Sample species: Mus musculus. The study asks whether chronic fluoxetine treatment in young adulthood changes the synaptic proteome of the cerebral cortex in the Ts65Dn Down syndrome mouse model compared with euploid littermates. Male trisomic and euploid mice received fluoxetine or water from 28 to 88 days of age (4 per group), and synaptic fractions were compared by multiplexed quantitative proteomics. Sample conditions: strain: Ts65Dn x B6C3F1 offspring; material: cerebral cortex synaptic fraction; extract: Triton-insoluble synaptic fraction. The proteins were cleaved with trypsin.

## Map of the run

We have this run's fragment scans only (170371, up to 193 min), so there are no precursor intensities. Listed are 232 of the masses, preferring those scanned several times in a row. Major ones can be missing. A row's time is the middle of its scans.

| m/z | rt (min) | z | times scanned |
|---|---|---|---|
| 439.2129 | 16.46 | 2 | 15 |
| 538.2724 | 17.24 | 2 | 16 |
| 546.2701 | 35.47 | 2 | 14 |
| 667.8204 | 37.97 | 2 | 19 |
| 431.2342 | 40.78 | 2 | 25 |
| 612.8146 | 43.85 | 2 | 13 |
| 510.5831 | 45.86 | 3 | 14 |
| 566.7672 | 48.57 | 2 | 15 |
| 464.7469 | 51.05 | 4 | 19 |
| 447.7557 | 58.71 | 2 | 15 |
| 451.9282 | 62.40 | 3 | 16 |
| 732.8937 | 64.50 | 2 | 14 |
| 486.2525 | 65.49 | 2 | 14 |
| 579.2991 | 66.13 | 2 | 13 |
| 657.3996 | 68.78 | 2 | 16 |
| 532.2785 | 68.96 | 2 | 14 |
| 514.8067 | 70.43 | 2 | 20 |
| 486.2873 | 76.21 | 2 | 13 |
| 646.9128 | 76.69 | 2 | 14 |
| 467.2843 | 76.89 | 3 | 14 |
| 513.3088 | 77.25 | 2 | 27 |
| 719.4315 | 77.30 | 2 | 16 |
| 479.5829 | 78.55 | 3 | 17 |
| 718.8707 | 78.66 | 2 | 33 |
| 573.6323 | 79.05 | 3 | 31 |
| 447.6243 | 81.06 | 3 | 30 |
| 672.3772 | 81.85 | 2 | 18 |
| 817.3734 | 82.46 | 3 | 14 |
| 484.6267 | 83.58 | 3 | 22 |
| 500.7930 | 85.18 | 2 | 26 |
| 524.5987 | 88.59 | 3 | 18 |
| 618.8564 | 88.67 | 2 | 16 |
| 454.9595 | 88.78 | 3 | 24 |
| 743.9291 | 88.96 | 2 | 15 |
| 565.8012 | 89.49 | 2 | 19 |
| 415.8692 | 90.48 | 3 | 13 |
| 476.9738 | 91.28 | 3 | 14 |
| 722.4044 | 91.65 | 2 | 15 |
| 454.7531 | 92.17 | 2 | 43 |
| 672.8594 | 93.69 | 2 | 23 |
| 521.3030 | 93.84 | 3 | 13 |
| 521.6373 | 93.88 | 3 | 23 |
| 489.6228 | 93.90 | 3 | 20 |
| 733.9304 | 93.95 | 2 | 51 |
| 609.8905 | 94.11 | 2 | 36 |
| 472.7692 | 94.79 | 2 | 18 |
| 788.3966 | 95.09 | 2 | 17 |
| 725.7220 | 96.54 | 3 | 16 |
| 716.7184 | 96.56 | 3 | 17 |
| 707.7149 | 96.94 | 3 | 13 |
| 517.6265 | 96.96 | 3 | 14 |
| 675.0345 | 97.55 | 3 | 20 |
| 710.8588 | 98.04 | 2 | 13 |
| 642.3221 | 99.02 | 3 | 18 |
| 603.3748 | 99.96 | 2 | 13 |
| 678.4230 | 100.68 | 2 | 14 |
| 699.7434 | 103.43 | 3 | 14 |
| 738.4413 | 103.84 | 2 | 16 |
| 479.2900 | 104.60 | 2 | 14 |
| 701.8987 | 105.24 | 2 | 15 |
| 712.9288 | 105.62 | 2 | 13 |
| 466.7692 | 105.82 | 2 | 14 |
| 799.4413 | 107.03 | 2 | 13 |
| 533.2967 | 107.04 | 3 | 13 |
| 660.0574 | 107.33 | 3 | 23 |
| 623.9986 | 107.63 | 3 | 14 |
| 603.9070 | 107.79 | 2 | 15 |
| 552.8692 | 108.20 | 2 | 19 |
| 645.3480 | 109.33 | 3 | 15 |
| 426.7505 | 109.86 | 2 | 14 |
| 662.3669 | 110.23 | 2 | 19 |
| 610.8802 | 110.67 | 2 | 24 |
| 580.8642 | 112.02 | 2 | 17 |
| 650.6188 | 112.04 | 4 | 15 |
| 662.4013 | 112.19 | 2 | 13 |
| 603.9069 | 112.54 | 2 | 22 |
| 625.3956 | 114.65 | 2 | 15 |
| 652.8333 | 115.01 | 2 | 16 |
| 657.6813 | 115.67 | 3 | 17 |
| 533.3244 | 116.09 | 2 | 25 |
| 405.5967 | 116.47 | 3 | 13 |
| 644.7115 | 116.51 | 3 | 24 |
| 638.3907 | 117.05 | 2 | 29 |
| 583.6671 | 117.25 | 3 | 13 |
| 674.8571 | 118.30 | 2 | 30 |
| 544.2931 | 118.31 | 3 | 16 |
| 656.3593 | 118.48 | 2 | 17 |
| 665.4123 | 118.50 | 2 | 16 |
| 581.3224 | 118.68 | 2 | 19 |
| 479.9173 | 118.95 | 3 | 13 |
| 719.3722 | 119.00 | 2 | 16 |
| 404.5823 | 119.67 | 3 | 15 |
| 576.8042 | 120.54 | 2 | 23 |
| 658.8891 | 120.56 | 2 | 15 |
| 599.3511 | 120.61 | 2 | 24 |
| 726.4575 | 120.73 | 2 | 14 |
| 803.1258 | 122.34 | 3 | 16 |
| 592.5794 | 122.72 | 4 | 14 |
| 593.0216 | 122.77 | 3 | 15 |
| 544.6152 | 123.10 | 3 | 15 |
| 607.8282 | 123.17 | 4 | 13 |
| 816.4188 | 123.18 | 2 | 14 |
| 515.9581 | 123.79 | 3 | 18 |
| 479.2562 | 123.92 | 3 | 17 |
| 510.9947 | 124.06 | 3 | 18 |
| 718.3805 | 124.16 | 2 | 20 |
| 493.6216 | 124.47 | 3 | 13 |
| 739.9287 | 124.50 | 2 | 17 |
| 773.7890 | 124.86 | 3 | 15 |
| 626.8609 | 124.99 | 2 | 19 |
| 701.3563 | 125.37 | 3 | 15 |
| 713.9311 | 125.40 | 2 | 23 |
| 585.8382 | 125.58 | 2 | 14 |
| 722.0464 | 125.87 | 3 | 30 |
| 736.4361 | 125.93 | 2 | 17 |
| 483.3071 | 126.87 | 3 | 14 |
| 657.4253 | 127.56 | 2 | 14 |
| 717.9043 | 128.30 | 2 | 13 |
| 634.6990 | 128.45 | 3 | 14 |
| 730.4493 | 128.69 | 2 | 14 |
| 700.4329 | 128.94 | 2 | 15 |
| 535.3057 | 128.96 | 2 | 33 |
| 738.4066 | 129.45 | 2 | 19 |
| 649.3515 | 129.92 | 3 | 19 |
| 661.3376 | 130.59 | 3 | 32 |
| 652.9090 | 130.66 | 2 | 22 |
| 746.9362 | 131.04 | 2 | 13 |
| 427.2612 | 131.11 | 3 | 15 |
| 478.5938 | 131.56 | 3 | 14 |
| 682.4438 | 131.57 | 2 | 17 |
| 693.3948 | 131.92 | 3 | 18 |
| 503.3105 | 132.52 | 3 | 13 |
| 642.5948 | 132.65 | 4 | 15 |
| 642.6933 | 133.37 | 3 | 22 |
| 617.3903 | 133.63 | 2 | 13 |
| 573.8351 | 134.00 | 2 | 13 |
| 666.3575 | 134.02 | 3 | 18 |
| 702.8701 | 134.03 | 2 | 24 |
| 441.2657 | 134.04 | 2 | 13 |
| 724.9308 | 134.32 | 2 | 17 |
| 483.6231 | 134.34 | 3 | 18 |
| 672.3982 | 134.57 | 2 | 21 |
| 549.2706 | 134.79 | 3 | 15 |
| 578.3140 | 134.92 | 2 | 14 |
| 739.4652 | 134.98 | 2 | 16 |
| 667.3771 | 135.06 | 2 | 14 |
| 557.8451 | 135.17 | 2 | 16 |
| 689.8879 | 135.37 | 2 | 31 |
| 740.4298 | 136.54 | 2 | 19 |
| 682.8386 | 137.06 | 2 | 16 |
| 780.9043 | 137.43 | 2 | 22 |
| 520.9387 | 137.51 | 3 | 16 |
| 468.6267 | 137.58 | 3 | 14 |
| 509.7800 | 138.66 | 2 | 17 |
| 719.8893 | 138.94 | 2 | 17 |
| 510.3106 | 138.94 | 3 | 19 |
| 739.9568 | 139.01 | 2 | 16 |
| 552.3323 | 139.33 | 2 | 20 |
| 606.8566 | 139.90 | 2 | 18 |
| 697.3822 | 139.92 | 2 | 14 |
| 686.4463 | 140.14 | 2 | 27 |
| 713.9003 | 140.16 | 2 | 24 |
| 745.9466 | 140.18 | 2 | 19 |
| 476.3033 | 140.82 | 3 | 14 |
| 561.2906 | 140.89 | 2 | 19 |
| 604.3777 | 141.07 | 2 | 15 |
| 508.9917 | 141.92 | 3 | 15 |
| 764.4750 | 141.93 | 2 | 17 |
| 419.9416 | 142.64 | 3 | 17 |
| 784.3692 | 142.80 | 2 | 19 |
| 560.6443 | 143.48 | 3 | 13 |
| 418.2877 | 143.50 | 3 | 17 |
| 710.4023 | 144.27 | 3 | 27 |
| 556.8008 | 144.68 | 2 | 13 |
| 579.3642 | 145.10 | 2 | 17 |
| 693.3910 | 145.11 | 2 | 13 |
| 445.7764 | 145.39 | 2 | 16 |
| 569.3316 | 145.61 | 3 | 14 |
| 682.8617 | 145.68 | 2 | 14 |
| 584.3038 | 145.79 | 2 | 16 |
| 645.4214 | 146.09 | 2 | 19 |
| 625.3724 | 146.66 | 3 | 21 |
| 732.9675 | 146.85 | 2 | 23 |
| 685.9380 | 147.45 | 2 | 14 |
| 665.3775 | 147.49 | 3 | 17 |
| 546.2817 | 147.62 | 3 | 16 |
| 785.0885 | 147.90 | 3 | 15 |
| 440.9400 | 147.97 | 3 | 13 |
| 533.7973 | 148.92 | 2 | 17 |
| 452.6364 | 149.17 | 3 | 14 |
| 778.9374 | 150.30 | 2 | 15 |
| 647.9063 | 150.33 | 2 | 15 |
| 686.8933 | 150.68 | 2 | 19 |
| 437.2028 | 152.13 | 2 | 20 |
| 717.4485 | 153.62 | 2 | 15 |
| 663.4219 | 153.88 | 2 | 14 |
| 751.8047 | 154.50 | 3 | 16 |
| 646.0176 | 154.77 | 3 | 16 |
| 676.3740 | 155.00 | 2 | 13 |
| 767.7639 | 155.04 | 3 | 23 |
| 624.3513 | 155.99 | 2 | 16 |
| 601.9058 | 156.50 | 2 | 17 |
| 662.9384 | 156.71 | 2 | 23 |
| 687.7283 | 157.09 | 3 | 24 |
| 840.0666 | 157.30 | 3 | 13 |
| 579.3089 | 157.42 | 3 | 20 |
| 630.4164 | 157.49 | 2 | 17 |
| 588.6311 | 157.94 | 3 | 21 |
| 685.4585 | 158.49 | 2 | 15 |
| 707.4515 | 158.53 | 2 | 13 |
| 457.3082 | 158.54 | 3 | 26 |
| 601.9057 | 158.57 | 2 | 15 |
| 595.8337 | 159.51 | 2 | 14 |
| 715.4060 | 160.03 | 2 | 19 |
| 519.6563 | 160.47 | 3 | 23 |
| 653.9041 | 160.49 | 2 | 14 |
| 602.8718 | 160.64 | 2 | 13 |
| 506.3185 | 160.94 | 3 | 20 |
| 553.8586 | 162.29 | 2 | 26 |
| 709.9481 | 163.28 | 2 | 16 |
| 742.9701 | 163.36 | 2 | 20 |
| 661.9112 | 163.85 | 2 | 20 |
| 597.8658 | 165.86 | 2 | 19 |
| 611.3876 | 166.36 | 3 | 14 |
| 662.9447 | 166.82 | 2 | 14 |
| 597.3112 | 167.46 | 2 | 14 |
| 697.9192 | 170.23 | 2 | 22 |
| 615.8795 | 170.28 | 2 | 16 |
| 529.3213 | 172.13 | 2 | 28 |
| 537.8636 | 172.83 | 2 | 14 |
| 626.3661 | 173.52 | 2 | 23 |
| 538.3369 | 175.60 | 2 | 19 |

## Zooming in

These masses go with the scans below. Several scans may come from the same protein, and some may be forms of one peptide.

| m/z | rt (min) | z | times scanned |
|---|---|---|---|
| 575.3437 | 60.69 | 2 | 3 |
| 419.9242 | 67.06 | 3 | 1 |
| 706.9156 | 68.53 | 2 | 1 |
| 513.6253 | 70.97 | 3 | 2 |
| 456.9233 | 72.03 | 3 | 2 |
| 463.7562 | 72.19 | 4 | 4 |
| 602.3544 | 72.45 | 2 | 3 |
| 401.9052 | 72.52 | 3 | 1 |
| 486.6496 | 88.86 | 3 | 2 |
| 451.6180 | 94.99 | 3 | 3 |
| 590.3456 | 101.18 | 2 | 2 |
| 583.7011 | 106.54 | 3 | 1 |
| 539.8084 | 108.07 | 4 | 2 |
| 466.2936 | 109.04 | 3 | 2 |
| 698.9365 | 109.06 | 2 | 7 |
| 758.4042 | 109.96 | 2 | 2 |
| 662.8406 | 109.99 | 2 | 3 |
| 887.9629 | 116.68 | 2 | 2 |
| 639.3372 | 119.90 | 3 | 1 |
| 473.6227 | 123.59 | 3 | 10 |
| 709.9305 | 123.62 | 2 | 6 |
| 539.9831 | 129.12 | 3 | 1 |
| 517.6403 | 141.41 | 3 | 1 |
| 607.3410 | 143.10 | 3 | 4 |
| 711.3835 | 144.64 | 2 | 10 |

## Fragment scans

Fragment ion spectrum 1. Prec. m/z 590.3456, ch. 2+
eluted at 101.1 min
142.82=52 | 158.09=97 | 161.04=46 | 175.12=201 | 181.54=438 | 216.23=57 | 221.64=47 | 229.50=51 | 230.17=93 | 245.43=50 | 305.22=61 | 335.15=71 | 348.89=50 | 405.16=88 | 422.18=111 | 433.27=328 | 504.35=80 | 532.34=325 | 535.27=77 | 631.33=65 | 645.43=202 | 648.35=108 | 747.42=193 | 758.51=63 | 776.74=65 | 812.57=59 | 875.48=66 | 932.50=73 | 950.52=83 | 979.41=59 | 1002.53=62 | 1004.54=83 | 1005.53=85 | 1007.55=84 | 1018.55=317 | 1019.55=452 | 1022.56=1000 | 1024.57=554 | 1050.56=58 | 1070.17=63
Candidates, best first: {"(tmtpro)-QVLLSGCR": 0.99}
Assigned peaks:
  158.09 y1-NH3+
  175.12 y1+
  305.22 intact tag
  335.15 y3+
  405.16 y4-NH3+
  422.18 y4+
  433.27 b1+
  504.35 a2+
  532.34 b2+
  535.27 y5+
  631.33 y6-NH3+
  645.43 b3+
  648.35 y6+
  747.42 y7+
  758.51 b4+

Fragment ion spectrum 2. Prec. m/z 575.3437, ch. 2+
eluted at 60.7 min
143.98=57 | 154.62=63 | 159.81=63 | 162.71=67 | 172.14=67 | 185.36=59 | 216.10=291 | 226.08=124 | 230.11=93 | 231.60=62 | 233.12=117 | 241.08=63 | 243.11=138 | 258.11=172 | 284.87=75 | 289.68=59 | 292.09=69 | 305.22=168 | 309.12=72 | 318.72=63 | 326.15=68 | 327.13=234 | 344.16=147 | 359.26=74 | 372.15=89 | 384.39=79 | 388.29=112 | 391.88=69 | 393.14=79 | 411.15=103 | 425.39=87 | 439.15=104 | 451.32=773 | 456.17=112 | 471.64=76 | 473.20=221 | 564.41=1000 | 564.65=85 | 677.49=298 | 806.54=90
Candidates, best first: {"TNQEILK(tmtpro)": 0.50, "TNQELLK(tmtpro)": 0.50}
Assigned peaks, taking the likeliest candidate:
  216.10 b2+
  230.11 internal-QE-CO
  243.11 internal-NQ
  258.11 internal-QE
  305.22 intact tag
  326.15 b3-H2O+
  327.13 b3-NH3+
  344.16 b3+
  372.15 internal-NQE
  451.32 y1+
  456.17 b4-NH3+
  473.20 b4+
  564.41 y2+
  677.49 y3+
  806.54 y4+

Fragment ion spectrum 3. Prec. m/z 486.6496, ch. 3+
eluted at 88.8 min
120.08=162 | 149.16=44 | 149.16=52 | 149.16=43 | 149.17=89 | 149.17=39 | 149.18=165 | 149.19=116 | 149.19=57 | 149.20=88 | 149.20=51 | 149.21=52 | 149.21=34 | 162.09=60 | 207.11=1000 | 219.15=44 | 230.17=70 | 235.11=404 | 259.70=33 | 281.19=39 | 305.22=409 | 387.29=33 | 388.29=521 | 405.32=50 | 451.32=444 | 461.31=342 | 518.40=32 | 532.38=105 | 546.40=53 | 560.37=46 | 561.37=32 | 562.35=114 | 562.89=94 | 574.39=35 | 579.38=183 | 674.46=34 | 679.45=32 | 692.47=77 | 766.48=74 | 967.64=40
Candidates, best first: {"SFVK(tmtpro)LQK(tmtpro)": 0.99}
Assigned peaks:
  120.08 immonium F
  207.11 a2+
  235.11 b2+
  305.22 intact tag
  451.32 y1+
  518.40 internal-K(tmtpro)L-CO
  532.38 internal-VK(tmtpro)
  546.40 internal-K(tmtpro)L
  561.37 y2-H2O+
  562.35 y2-NH3+
  562.89 y4++
  579.38 y2+
  674.46 y3-H2O+
  679.45 internal-FVK(tmtpro)
  692.47 y3+
  766.48 b4+

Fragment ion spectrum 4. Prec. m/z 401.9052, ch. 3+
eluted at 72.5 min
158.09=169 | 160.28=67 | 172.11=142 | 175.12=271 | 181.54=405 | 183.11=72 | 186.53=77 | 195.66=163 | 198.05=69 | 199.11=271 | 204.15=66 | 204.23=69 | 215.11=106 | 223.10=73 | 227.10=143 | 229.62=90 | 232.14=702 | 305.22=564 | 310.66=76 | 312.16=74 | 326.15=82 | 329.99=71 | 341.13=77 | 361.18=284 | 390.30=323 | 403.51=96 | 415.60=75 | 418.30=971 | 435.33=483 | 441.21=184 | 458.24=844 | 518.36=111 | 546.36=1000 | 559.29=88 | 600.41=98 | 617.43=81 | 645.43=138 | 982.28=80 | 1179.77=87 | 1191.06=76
Candidates, best first: {"(tmtpro)-LQVTPEGR": 0.99}
Assigned peaks:
  158.09 y1-NH3+
  175.12 y1+
  199.11 internal-TP
  215.11 y2-NH3+
  227.10 internal-PE
  229.62 y4++
  232.14 y2+
  305.22 intact tag
  361.18 y3+
  390.30 a1+
  418.30 b1+
  441.21 y4-NH3+
  458.24 y4+
  518.36 a2+
  546.36 b2+
  559.29 y5+
  617.43 a3+
  645.43 b3+

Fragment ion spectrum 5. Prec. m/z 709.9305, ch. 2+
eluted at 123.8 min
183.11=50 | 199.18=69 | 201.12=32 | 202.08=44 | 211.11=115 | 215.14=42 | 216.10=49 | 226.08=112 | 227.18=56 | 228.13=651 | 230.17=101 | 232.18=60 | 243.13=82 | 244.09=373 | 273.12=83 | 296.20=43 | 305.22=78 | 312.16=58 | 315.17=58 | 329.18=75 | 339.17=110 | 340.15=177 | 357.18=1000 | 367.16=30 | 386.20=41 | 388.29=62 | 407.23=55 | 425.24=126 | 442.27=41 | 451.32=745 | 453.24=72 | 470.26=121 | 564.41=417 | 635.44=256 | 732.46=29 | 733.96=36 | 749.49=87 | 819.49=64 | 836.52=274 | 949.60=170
Candidates, best first: {"INEILSNALK(tmtpro)": 0.99}
Assigned peaks:
  183.11 internal-LS-H2O
  199.18 internal-IL-CO
  201.12 internal-LS
  202.08 internal-SN
  211.11 b2-NH3+
  215.14 internal-EI-CO
  216.10 internal-NE-CO
  226.08 internal-NE-H2O
  227.18 internal-IL
  228.13 b2+
  243.13 internal-EI
  244.09 internal-NE
  273.12 internal-SNA
  305.22 intact tag
  315.17 internal-LSN
  329.18 a3+
  339.17 b3-H2O+
  340.15 b3-NH3+
  357.18 b3+
  386.20 internal-LSNA
  442.27 a4+
  451.32 y1+
  453.24 b4-NH3+
  470.26 b4+
  564.41 y2+
  635.44 y3+
  732.46 y4-NH3+
  749.49 y4+
  819.49 y5-NH3+
  836.52 y5+
  949.60 y6+

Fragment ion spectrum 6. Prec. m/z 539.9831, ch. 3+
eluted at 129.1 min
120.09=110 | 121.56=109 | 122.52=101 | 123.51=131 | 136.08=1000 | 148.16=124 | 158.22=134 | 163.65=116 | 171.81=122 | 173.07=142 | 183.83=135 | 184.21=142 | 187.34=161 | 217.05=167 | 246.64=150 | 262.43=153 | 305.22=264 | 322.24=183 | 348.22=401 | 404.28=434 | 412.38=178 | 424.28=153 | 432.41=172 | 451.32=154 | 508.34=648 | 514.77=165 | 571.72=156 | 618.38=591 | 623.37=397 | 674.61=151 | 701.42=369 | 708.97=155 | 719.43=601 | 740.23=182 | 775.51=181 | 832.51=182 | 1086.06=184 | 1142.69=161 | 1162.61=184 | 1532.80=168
Candidates, best first: {"(tmtpro)-VVDTLYDGK(tmtpro)": 0.99}
Assigned peaks:
  136.08 immonium Y
  305.22 intact tag
  404.28 b1+
  451.32 y1+
  508.34 y2+
  618.38 b3+
  623.37 y3+
  701.42 b4-H2O+
  719.43 b4+
  832.51 b5+

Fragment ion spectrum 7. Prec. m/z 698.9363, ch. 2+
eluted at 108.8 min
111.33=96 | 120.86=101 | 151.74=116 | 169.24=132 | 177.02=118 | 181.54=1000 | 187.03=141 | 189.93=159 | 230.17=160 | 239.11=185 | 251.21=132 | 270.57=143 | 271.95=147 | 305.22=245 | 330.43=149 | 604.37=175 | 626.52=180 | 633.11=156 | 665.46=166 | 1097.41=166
Candidates, best first: {"(tmtpro)-GLEQLTK(tmtpro)": 0.90}
Assigned peaks:
  305.22 intact tag
  604.37 b3+
  665.46 y3+

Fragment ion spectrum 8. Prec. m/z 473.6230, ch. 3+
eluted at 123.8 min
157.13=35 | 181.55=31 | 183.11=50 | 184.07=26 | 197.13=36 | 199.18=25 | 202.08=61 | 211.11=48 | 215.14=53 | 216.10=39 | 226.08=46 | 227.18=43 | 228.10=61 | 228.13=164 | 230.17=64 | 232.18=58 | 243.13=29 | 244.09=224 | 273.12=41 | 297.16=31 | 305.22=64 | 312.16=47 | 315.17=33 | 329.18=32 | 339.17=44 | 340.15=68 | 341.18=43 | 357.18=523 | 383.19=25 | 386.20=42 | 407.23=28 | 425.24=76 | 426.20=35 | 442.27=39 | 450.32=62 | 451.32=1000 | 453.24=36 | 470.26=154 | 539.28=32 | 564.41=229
Same neutral mass as scan 5, at another charge and at about the same time. Recurring here: scan 5's b2+, b3+, b4+, y1+ and y2+.
Candidates, best first: {"INEILSNALK(tmtpro)": 0.99}
Assigned peaks:
  184.07 internal-SN-H2O
  199.18 internal-IL-CO
  202.08 internal-SN
  211.11 b2-NH3+
  215.14 internal-EI-CO
  216.10 internal-NE-CO
  226.08 internal-NE-H2O
  227.18 internal-IL
  228.13 b2+
  243.13 internal-EI
  244.09 internal-NE
  273.12 internal-SNA
  297.16 internal-LSN-H2O
  305.22 intact tag
  315.17 internal-LSN
  329.18 a3+
  339.17 b3-H2O+
  340.15 b3-NH3+
  357.18 b3+
  386.20 internal-LSNA
  442.27 a4+
  451.32 y1+
  453.24 b4-NH3+
  470.26 b4+
  564.41 y2+

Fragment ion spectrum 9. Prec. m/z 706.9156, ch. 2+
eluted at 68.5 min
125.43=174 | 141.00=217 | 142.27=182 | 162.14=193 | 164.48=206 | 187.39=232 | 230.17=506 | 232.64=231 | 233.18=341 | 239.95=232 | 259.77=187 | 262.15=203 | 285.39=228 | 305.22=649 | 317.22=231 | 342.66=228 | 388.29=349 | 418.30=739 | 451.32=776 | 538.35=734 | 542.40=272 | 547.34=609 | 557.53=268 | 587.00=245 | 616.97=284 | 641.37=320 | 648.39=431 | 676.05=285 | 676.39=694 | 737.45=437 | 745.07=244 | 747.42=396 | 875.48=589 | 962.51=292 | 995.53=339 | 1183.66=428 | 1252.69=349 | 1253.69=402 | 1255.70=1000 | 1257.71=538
Candidates, best first: {"(tmtpro)-LEEAQSK(tmtpro)": 0.99}
Assigned peaks:
  305.22 intact tag
  418.30 b1+
  451.32 y1+
  538.35 y2+
  547.34 b2+
  648.39 a3+
  676.39 b3+
  737.45 y4+
  747.42 b4+
  875.48 b5+
  962.51 b6+
  995.53 y6+

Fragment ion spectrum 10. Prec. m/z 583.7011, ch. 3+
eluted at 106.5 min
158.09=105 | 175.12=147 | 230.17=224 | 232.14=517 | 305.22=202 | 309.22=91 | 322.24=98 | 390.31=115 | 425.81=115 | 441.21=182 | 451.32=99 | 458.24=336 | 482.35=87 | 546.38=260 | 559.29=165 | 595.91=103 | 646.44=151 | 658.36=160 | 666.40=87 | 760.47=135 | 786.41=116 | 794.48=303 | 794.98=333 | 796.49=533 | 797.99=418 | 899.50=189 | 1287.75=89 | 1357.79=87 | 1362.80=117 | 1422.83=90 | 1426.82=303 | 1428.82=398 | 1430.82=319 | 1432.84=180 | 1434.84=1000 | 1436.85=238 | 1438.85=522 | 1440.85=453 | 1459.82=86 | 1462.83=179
Against scan 4, this peptide measures about 545.39 Da heavier. The peaks in common include that scan's y1+, y2+, y4+ and y5+.
Candidates, best first: {"(tmtpro)-LK(tmtpro)LQVTPEGR": 0.99}
Assigned peaks:
  158.09 y1-NH3+
  175.12 y1+
  232.14 y2+
  305.22 intact tag
  390.31 a1+
  425.81 b2++
  441.21 y4-NH3+
  458.24 y4+
  482.35 b3++
  546.38 b4++
  559.29 y5+
  595.91 b5++
  646.44 b6++
  658.36 y6+
  666.40 y9++
  786.41 y7+
  899.50 y8+

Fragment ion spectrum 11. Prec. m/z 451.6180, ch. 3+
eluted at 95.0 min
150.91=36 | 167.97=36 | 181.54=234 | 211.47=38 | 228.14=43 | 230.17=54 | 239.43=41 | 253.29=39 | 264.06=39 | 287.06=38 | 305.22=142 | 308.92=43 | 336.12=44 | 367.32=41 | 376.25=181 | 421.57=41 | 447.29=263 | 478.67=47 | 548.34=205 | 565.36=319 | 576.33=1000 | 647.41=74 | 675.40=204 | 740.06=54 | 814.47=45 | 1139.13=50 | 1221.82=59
Candidates, best first: {"(tmtpro)-AAEVLNK(tmtpro)": 0.95}
Assigned peaks:
  228.14 internal-LN
  305.22 intact tag
  376.25 b1+
  447.29 b2+
  548.34 a3+
  565.36 y2+
  576.33 b3+
  647.41 a4+
  675.40 b4+

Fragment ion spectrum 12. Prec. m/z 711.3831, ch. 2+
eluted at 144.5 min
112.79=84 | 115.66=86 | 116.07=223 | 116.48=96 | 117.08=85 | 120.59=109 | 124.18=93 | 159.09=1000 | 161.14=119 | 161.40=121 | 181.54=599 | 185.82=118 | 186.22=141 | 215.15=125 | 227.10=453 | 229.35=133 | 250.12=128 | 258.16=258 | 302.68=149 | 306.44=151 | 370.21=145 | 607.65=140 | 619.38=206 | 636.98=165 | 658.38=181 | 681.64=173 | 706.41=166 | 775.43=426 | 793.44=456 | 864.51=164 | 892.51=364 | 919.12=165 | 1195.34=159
Candidates, best first: {"(tmtpro)-VTNSSVWVEP": 0.99}
Assigned peaks:
  116.07 y1+
  159.09 immonium W
  227.10 y2-H2O+
  619.38 b3+
  706.41 b4+
  775.43 b5-H2O+
  793.44 b5+
  864.51 a6+
  892.51 b6+

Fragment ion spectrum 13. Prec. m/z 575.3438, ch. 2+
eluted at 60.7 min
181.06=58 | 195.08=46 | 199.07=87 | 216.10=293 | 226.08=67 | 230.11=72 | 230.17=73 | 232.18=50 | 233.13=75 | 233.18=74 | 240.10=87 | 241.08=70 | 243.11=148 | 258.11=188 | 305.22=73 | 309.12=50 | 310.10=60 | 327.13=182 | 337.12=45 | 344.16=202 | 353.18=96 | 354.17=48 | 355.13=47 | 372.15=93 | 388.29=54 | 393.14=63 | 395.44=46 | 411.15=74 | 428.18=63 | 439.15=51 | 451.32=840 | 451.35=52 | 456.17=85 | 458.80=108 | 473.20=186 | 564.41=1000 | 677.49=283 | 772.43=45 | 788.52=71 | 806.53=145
Candidates, best first: {"TNQEILK(tmtpro)": 0.50, "TNQELLK(tmtpro)": 0.50}
Assigned peaks, taking the likeliest candidate:
  199.07 b2-NH3+
  216.10 b2+
  230.11 internal-QE-CO
  240.10 internal-QE-H2O
  243.11 internal-NQ
  258.11 internal-QE
  305.22 intact tag
  327.13 b3-NH3+
  344.16 b3+
  372.15 internal-NQE
  451.32 y1+
  456.17 b4-NH3+
  458.80 y5-H2O++
  473.20 b4+
  564.41 y2+
  677.49 y3+
  788.52 y4-H2O+
  806.53 y4+

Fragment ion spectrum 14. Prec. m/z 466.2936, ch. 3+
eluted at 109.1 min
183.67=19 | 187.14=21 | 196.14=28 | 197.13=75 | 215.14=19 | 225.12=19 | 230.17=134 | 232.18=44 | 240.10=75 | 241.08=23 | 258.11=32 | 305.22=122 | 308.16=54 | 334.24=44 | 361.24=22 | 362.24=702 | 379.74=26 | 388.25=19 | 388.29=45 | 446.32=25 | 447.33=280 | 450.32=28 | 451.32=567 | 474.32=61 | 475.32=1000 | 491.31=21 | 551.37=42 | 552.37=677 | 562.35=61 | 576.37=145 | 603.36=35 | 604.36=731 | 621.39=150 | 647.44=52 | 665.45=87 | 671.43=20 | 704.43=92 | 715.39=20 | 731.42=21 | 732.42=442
Candidates, best first: {"(tmtpro)-GLEQLTK(tmtpro)": 0.99}
Assigned peaks:
  187.14 internal-LT-CO
  197.13 internal-LT-H2O
  215.14 internal-LT
  240.10 internal-EQ-H2O
  258.11 internal-EQ
  305.22 intact tag
  334.24 a1+
  362.24 b1+
  388.25 y4-H2O++
  447.33 a2+
  451.32 y1+
  475.32 b2+
  552.37 y2+
  576.37 a3+
  604.36 b3+
  647.44 y3-H2O+
  665.45 y3+
  704.43 a4+
  715.39 b4-NH3+
  732.42 b4+

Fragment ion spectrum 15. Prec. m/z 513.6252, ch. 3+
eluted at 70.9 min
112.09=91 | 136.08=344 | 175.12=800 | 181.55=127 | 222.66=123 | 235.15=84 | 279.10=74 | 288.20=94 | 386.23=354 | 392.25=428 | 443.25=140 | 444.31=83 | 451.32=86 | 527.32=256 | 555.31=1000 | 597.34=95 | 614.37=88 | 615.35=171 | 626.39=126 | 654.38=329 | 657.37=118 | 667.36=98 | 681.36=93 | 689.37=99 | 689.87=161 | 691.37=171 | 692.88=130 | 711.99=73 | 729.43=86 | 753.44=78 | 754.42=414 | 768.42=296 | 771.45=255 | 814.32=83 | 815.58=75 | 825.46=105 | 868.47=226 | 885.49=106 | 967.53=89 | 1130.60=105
Candidates, best first: {"(tmtpro)-SYVNPTELRR": 0.99}
Assigned peaks:
  112.09 immonium R-NH3
  136.08 immonium Y
  175.12 y1+
  222.66 y3++
  386.23 y6++
  392.25 b1+
  443.25 y7++
  444.31 y3+
  527.32 a2+
  555.31 b2+
  597.34 internal-PTELR
  626.39 a3+
  654.38 b3+
  657.37 y5-NH3+
  753.44 y6-H2O+
  754.42 y6-NH3+
  768.42 b4+
  771.45 y6+
  868.47 y7-NH3+
  885.49 y7+
  967.53 y8-NH3+
  1130.60 y9-NH3+

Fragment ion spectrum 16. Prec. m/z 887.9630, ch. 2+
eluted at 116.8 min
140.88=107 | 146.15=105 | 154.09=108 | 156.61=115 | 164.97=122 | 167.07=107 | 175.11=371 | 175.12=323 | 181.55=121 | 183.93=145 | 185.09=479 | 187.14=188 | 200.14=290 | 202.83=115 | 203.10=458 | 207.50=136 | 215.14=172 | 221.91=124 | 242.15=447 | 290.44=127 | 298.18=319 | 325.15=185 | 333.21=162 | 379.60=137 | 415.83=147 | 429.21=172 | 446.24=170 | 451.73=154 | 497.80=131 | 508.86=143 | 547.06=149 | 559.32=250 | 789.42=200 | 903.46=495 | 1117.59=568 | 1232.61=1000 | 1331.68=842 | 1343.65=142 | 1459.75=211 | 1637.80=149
Candidates, best first: no confident match

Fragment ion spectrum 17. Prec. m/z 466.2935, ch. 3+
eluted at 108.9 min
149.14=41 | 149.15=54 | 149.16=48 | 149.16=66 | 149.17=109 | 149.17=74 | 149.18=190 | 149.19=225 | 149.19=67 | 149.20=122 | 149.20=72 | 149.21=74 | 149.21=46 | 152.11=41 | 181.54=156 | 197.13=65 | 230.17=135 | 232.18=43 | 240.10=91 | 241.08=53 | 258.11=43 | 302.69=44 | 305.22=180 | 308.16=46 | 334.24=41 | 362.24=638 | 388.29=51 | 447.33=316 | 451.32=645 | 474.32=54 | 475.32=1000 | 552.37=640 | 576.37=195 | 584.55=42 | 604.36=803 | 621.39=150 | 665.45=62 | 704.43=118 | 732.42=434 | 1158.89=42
Same precursor as scan 14 and at about the same time. Shared peaks include scan 14's b1+, b2+, b3+, b4+, y1+, y2+ and y3+.
Candidates, best first: {"(tmtpro)-GLEQLTK(tmtpro)": 0.99}
Assigned peaks:
  240.10 internal-EQ-H2O
  258.11 internal-EQ
  305.22 intact tag
  334.24 a1+
  362.24 b1+
  447.33 a2+
  451.32 y1+
  475.32 b2+
  552.37 y2+
  576.37 a3+
  604.36 b3+
  665.45 y3+
  704.43 a4+
  732.42 b4+

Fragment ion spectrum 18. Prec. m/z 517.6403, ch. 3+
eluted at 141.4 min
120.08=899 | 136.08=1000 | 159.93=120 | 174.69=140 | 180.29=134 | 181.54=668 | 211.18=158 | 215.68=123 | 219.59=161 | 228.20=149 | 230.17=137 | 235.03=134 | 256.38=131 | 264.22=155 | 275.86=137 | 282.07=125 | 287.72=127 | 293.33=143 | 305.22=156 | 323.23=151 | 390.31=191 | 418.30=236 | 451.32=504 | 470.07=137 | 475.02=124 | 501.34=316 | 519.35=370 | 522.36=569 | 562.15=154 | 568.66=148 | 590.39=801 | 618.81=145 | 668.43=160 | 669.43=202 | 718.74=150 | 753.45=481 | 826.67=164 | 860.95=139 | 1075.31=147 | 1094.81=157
Candidates, best first: {"(tmtpro)-LTAYEFAK(tmtpro)": 0.99}
Assigned peaks:
  120.08 immonium F
  136.08 immonium Y
  305.22 intact tag
  390.31 a1+
  418.30 b1+
  451.32 y1+
  501.34 b2-H2O+
  519.35 b2+
  522.36 y2+
  590.39 b3+
  669.43 y3+
  753.45 b4+

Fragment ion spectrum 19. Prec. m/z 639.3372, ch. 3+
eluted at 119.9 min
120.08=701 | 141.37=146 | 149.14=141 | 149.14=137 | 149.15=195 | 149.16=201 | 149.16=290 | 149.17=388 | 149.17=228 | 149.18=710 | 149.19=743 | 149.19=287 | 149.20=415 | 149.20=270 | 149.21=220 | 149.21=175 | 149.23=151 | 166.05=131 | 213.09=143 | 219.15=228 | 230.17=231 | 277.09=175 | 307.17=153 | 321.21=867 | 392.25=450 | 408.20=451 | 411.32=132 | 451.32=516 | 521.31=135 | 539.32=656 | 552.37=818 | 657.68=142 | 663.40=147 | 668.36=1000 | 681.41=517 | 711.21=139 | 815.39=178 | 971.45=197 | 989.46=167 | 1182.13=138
Candidates, best first: {"(tmtpro)-SFEM(ox)SSFVETK(tmtpro)": 0.99}
Assigned peaks:
  120.08 immonium F
  277.09 internal-EM(ox)
  392.25 b1+
  451.32 y1+
  521.31 b2-H2O+
  539.32 b2+
  552.37 y2+
  663.40 y3-H2O+
  668.36 b3+
  681.41 y3+
  815.39 b4+
  971.45 b6-H2O+
  989.46 b6+

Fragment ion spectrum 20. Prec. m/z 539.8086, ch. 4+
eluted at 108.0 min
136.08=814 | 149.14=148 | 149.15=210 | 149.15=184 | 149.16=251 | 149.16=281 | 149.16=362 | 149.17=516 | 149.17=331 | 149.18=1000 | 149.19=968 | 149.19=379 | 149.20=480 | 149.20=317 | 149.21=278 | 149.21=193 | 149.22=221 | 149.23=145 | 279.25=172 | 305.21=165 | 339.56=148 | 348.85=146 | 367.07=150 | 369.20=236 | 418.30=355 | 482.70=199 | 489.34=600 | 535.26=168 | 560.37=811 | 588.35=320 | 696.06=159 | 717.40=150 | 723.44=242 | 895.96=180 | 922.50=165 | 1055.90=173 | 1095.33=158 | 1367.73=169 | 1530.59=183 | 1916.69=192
Candidates, best first: {"(tmtpro)-IAAYEEGGK(tmtpro)FIGHR": 0.90}
Assigned peaks:
  136.08 immonium Y
  305.21 intact tag
  369.20 y3+
  418.30 b1+
  489.34 b2+
  560.37 b3+
  588.35 y8++
  717.40 y10++
  723.44 b4+

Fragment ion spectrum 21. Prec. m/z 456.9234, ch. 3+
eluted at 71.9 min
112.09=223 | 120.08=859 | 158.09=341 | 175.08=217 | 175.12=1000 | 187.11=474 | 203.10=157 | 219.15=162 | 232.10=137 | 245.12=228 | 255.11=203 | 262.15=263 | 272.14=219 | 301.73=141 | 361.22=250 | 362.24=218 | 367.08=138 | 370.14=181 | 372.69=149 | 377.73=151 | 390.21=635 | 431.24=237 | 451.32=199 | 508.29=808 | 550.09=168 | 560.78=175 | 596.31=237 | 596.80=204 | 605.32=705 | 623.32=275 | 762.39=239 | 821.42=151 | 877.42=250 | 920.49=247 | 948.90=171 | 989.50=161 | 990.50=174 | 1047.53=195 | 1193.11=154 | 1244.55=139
Candidates, best first: {"(tmtpro)-GLDRDFVSR": 0.99}
Assigned peaks:
  112.09 immonium R-NH3
  120.08 immonium F
  158.09 y1-NH3+
  175.12 y1+
  187.11 internal-VS
  245.12 y2-NH3+
  262.15 y2+
  272.14 internal-DR
  361.22 y3+
  362.24 b1+
  390.21 y6++
  431.24 b5++
  508.29 y4+
  623.32 y5+
  762.39 y6-NH3+
  877.42 y7-NH3+
  990.50 y8-NH3+

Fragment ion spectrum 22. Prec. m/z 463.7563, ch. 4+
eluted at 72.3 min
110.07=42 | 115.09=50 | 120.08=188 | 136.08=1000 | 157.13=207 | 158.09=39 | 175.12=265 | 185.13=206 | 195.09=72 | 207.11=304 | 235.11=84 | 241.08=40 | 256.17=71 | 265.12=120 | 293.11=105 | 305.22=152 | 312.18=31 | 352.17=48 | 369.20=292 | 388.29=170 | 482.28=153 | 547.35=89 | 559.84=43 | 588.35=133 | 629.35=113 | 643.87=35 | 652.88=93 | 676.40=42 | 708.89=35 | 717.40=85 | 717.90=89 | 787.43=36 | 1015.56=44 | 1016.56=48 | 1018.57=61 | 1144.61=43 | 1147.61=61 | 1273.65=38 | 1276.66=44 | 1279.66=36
Against scan 20, the neutral mass is about 304.21 Da lighter. The peaks in common include scan 20's y3+, y8++ and y10++. Moved by the same mass: that scan's b2+ to 185.13, b3+ to 256.17.
Candidates, best first: {"IAAYEEGGK(tmtpro)FIGHR": 0.99}
Assigned peaks:
  110.07 immonium H
  120.08 immonium F
  136.08 immonium Y
  157.13 a2+
  158.09 y1-NH3+
  175.12 y1+
  185.13 b2+
  195.09 internal-GH
  207.11 internal-AY-CO
  235.11 internal-AY
  256.17 b3+
  265.12 internal-YE-CO
  293.11 internal-YE
  305.22 intact tag
  312.18 y2+
  352.17 y3-NH3+
  369.20 y3+
  482.28 y4+
  547.35 internal-GGK(tmtpro)
  559.84 y7++
  588.35 y8++
  629.35 y5+
  643.87 y9-H2O++
  652.88 y9++
  676.40 internal-EGGK(tmtpro)
  708.89 y10-NH3++
  717.40 y10++
  717.90 y10++ isotope

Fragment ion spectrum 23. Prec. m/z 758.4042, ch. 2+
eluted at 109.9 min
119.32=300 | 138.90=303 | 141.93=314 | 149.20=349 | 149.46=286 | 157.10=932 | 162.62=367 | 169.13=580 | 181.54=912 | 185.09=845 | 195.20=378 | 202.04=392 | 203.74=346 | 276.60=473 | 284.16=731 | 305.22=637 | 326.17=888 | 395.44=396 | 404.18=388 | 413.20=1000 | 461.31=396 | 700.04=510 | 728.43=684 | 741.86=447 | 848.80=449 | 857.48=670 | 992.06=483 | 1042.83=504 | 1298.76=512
Candidates, best first: {"SPVEFVEYNK(tmtpro)": 0.99}
Assigned peaks:
  157.10 a2+
  185.09 b2+
  284.16 b3+
  305.22 intact tag
  326.17 internal-PVE
  413.20 b4+
  728.43 y3+
  857.48 y4+

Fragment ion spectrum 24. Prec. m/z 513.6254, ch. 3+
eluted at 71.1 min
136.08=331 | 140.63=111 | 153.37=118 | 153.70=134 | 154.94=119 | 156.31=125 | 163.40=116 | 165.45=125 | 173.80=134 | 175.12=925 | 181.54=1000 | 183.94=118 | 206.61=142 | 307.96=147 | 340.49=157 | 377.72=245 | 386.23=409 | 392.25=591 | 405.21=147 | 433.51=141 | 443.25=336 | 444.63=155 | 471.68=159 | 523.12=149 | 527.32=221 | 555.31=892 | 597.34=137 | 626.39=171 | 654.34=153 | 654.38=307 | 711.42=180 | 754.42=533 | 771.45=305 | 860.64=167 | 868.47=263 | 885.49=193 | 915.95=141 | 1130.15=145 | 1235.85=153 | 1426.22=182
Same precursor as scan 15 and at about the same time. Recurring here: scan 15's b1+, b2+, b3+, y1+, y6+, y6++, y7+ and y7++.
Candidates, best first: {"(tmtpro)-SYVNPTELRR": 0.99}
Assigned peaks:
  136.08 immonium Y
  175.12 y1+
  377.72 y6-NH3++
  386.23 y6++
  392.25 b1+
  443.25 y7++
  527.32 a2+
  555.31 b2+
  597.34 internal-PTELR
  626.39 a3+
  654.38 b3+
  754.42 y6-NH3+
  771.45 y6+
  868.47 y7-NH3+
  885.49 y7+

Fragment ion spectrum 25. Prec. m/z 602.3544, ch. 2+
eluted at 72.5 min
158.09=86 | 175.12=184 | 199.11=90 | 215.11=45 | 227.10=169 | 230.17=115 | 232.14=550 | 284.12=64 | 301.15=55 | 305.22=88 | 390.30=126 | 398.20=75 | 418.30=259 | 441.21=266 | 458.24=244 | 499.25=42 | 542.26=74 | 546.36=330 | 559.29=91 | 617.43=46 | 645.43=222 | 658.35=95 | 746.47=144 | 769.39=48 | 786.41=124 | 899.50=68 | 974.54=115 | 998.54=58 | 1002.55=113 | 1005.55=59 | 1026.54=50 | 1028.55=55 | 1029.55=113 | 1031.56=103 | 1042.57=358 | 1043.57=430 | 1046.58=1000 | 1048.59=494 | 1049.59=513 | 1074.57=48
Same neutral mass as scan 4, in a different charge state and at about the same time. Shared peaks include that scan's b1+, b2+, b3+, y1+, y2+, y4+ and y5+.
Candidates, best first: {"(tmtpro)-LQVTPEGR": 0.99}
Assigned peaks:
  158.09 y1-NH3+
  175.12 y1+
  199.11 internal-TP
  215.11 y2-NH3+
  227.10 internal-PE
  232.14 y2+
  284.12 internal-PEG
  305.22 intact tag
  390.30 a1+
  418.30 b1+
  441.21 y4-NH3+
  458.24 y4+
  542.26 y5-NH3+
  546.36 b2+
  559.29 y5+
  617.43 a3+
  645.43 b3+
  658.35 y6+
  746.47 b4+
  769.39 y7-NH3+
  786.41 y7+

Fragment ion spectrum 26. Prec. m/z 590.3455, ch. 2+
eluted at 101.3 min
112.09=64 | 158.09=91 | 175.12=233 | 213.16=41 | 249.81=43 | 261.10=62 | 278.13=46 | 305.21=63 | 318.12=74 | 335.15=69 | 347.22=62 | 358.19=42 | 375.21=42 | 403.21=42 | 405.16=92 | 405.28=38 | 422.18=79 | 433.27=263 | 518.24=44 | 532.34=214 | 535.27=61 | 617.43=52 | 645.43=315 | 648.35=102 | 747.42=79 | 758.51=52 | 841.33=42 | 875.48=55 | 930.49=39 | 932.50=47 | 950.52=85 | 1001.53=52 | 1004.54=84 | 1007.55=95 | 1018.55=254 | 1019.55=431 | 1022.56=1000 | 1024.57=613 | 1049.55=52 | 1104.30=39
Same precursor as scan 1 and at about the same time. Shared peaks include that scan's b3+, b4+, y1+, y3+, y4+, y5+, y6+ and y7+.
Candidates, best first: {"(tmtpro)-QVLLSGCR": 0.99}
Assigned peaks:
  112.09 immonium R-NH3
  158.09 y1-NH3+
  175.12 y1+
  261.10 y2-NH3+
  278.13 y2+
  305.21 intact tag
  318.12 y3-NH3+
  335.15 y3+
  405.16 y4-NH3+
  405.28 a1+
  422.18 y4+
  433.27 b1+
  518.24 y5-NH3+
  532.34 b2+
  535.27 y5+
  617.43 a3+
  645.43 b3+
  648.35 y6+
  747.42 y7+
  758.51 b4+

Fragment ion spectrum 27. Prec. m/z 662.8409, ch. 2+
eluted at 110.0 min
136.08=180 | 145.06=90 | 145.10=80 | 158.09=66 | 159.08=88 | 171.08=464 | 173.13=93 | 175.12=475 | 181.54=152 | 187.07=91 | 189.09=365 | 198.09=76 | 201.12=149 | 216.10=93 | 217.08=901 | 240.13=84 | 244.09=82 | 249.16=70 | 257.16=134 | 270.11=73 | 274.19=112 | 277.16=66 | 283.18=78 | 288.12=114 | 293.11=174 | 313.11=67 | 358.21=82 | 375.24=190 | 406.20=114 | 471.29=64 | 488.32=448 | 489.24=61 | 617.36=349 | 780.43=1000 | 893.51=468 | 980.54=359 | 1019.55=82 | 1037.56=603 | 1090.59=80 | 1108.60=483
Candidates, best first: {"TDAGSLYELTVR": 0.99}
Assigned peaks:
  136.08 immonium Y
  145.06 internal-GS
  158.09 y1-NH3+
  159.08 internal-DA-CO
  173.13 internal-SL-CO
  175.12 y1+
  187.07 internal-DA
  189.09 a2+
  198.09 internal-AGS-H2O
  201.12 internal-SL
  216.10 internal-AGS
  217.08 b2+
  244.09 internal-DAG
  249.16 internal-LY-CO
  257.16 y2-NH3+
  270.11 b3-H2O+
  274.19 y2+
  277.16 internal-LY
  288.12 b3+
  293.11 internal-YE
  358.21 y3-NH3+
  375.24 y3+
  406.20 internal-LYE
  471.29 y4-NH3+
  488.32 y4+
  617.36 y5+
  780.43 y6+
  893.51 y7+
  980.54 y8+
  1019.55 y9-H2O+
  1037.56 y9+
  1090.59 y10-H2O+
  1108.60 y10+

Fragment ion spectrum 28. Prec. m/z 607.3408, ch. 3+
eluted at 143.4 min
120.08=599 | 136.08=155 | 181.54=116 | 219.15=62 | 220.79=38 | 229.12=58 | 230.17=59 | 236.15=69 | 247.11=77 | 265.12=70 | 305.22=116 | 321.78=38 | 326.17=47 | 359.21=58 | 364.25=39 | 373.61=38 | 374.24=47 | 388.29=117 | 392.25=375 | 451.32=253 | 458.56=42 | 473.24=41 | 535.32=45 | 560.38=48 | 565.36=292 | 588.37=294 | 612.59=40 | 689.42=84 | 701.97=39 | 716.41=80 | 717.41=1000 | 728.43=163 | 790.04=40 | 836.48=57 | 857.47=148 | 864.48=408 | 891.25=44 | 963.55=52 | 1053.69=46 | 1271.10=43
Compared with scan 23, the neutral mass is about 304.21 Da heavier. Recurring here: scan 23's y3+ and y4+. Moved by the same mass: scan 23's b3+ to 588.37, b4+ to 717.41.
Candidates, best first: {"(tmtpro)-SPVEFVEYNK(tmtpro)": 0.99}
Assigned peaks:
  120.08 immonium F
  136.08 immonium Y
  229.12 internal-VE
  305.22 intact tag
  326.17 internal-PVE
  364.25 a1+
  392.25 b1+
  451.32 y1+
  473.24 internal-PVEF
  560.38 a3+
  565.36 y2+
  588.37 b3+
  689.42 a4+
  717.41 b4+
  728.43 y3+
  836.48 a5+
  857.47 y4+
  864.48 b5+
  963.55 b6+

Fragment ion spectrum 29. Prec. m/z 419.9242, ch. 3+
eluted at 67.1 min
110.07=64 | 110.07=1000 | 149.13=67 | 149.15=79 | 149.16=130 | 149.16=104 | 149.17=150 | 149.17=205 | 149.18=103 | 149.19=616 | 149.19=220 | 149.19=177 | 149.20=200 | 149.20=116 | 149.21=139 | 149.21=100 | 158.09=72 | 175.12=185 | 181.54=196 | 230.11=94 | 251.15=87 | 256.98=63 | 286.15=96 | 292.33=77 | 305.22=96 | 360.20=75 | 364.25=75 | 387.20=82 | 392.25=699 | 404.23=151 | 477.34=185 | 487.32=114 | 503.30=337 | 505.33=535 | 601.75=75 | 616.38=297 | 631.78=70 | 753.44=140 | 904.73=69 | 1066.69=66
Candidates, best first: {"(tmtpro)-SIHLVTQR": 0.99}
Assigned peaks:
  110.07 immonium H
  158.09 y1-NH3+
  175.12 y1+
  230.11 internal-TQ
  251.15 internal-IH
  286.15 y2-NH3+
  305.22 intact tag
  364.25 a1+
  387.20 y3-NH3+
  392.25 b1+
  404.23 y3+
  477.34 a2+
  487.32 b2-H2O+
  503.30 y4+
  505.33 b2+
  616.38 y5+
  753.44 y6+

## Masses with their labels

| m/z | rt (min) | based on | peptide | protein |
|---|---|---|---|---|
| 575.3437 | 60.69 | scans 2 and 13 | TNQEILK(tmtpro) (I or L uncertain) | Ralgapb (or a close relative) |
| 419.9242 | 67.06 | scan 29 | (tmtpro)-SIHLVTQR | Ralgapb |
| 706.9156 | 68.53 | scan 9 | (tmtpro)-LEEAQSK(tmtpro) | Plcb1 |
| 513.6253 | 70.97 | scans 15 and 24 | (tmtpro)-SYVNPTELRR | Ralgapb |
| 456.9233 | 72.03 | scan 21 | (tmtpro)-GLDRDFVSR | Tjp2 |
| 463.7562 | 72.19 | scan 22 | IAAYEEGGK(tmtpro)FIGHR | Plcb1 |
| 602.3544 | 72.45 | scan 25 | (tmtpro)-LQVTPEGR | Plcb1 |
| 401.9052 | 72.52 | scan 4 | (tmtpro)-LQVTPEGR | Plcb1 |
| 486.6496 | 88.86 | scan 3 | SFVK(tmtpro)LQK(tmtpro) | Plcb1 |
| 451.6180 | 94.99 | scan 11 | (tmtpro)-AAEVLNK(tmtpro) | Hnrnpm |
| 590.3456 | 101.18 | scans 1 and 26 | (tmtpro)-QVLLSGCR | Plcb1 (or a close relative) |
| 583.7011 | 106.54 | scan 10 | (tmtpro)-LK(tmtpro)LQVTPEGR | Plcb1 |
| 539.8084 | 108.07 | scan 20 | (tmtpro)-IAAYEEGGK(tmtpro)FIGHR | Plcb1 |
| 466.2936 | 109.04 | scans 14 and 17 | (tmtpro)-GLEQLTK(tmtpro) | Plcb1 |
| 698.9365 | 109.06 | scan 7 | (tmtpro)-GLEQLTK(tmtpro) | Plcb1 |
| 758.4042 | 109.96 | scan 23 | SPVEFVEYNK(tmtpro) | Plcb1 |
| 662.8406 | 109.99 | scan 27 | TDAGSLYELTVR | Fbxo2 |
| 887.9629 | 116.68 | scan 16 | unassigned | - |
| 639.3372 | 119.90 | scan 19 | (tmtpro)-SFEM(ox)SSFVETK(tmtpro) | Plcb1 |
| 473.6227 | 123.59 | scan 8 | INEILSNALK(tmtpro) | Hnrnpm |
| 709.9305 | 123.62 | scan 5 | INEILSNALK(tmtpro) | Hnrnpm |
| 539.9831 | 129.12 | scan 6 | (tmtpro)-VVDTLYDGK(tmtpro) | Tjp2 |
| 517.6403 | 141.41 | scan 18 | (tmtpro)-LTAYEFAK(tmtpro) | Hsd17b11 (or a close relative) |
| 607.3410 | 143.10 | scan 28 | (tmtpro)-SPVEFVEYNK(tmtpro) | Plcb1 |
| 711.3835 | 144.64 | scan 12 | (tmtpro)-VTNSSVWVEP | Fbxo2 |

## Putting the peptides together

- Scans 1, 3, 4, 7, 9, 10, 14, 17, 19, 20, 22, 23, 25, 26 and 28: 9 peptides of 1-phosphatidylinositol 4,5-bisphosphate phosphodiesterase beta-1 (Plcb1, Q9Z1B3). These scans cover residues 159-168, 351-358, 564-591, 747-760, 918-924 and 1113-1119 of its 1216 residues. 1 of the peptides could also come from a close relative.
- Scans 2, 13, 15, 24 and 29: 3 peptides of Ral GTPase-activating protein subunit beta (Ralgapb, F8WHN4). These scans cover residues 603-612, 758-765 and 1170-1176 of its 1491 residues. 1 of the peptides could also come from a close relative.
- Scans 5, 8 and 11: 2 peptides of Heterogeneous nuclear ribonucleoprotein M (Hnrnpm, Q9D0E1). These scans cover residues 127-133 and 371-380 of its 729 residues.
- Scans 6 and 21: 2 peptides of Tight junction protein 2 (Tjp2, Q9Z0U1). These scans cover residues 198-206 and 613-621 of its 1167 residues.
- Scans 12 and 27: 2 peptides of F-box only protein 2 (Fbxo2, Q80UW2). These scans cover residues 215-226 and 288-297 of its 297 residues.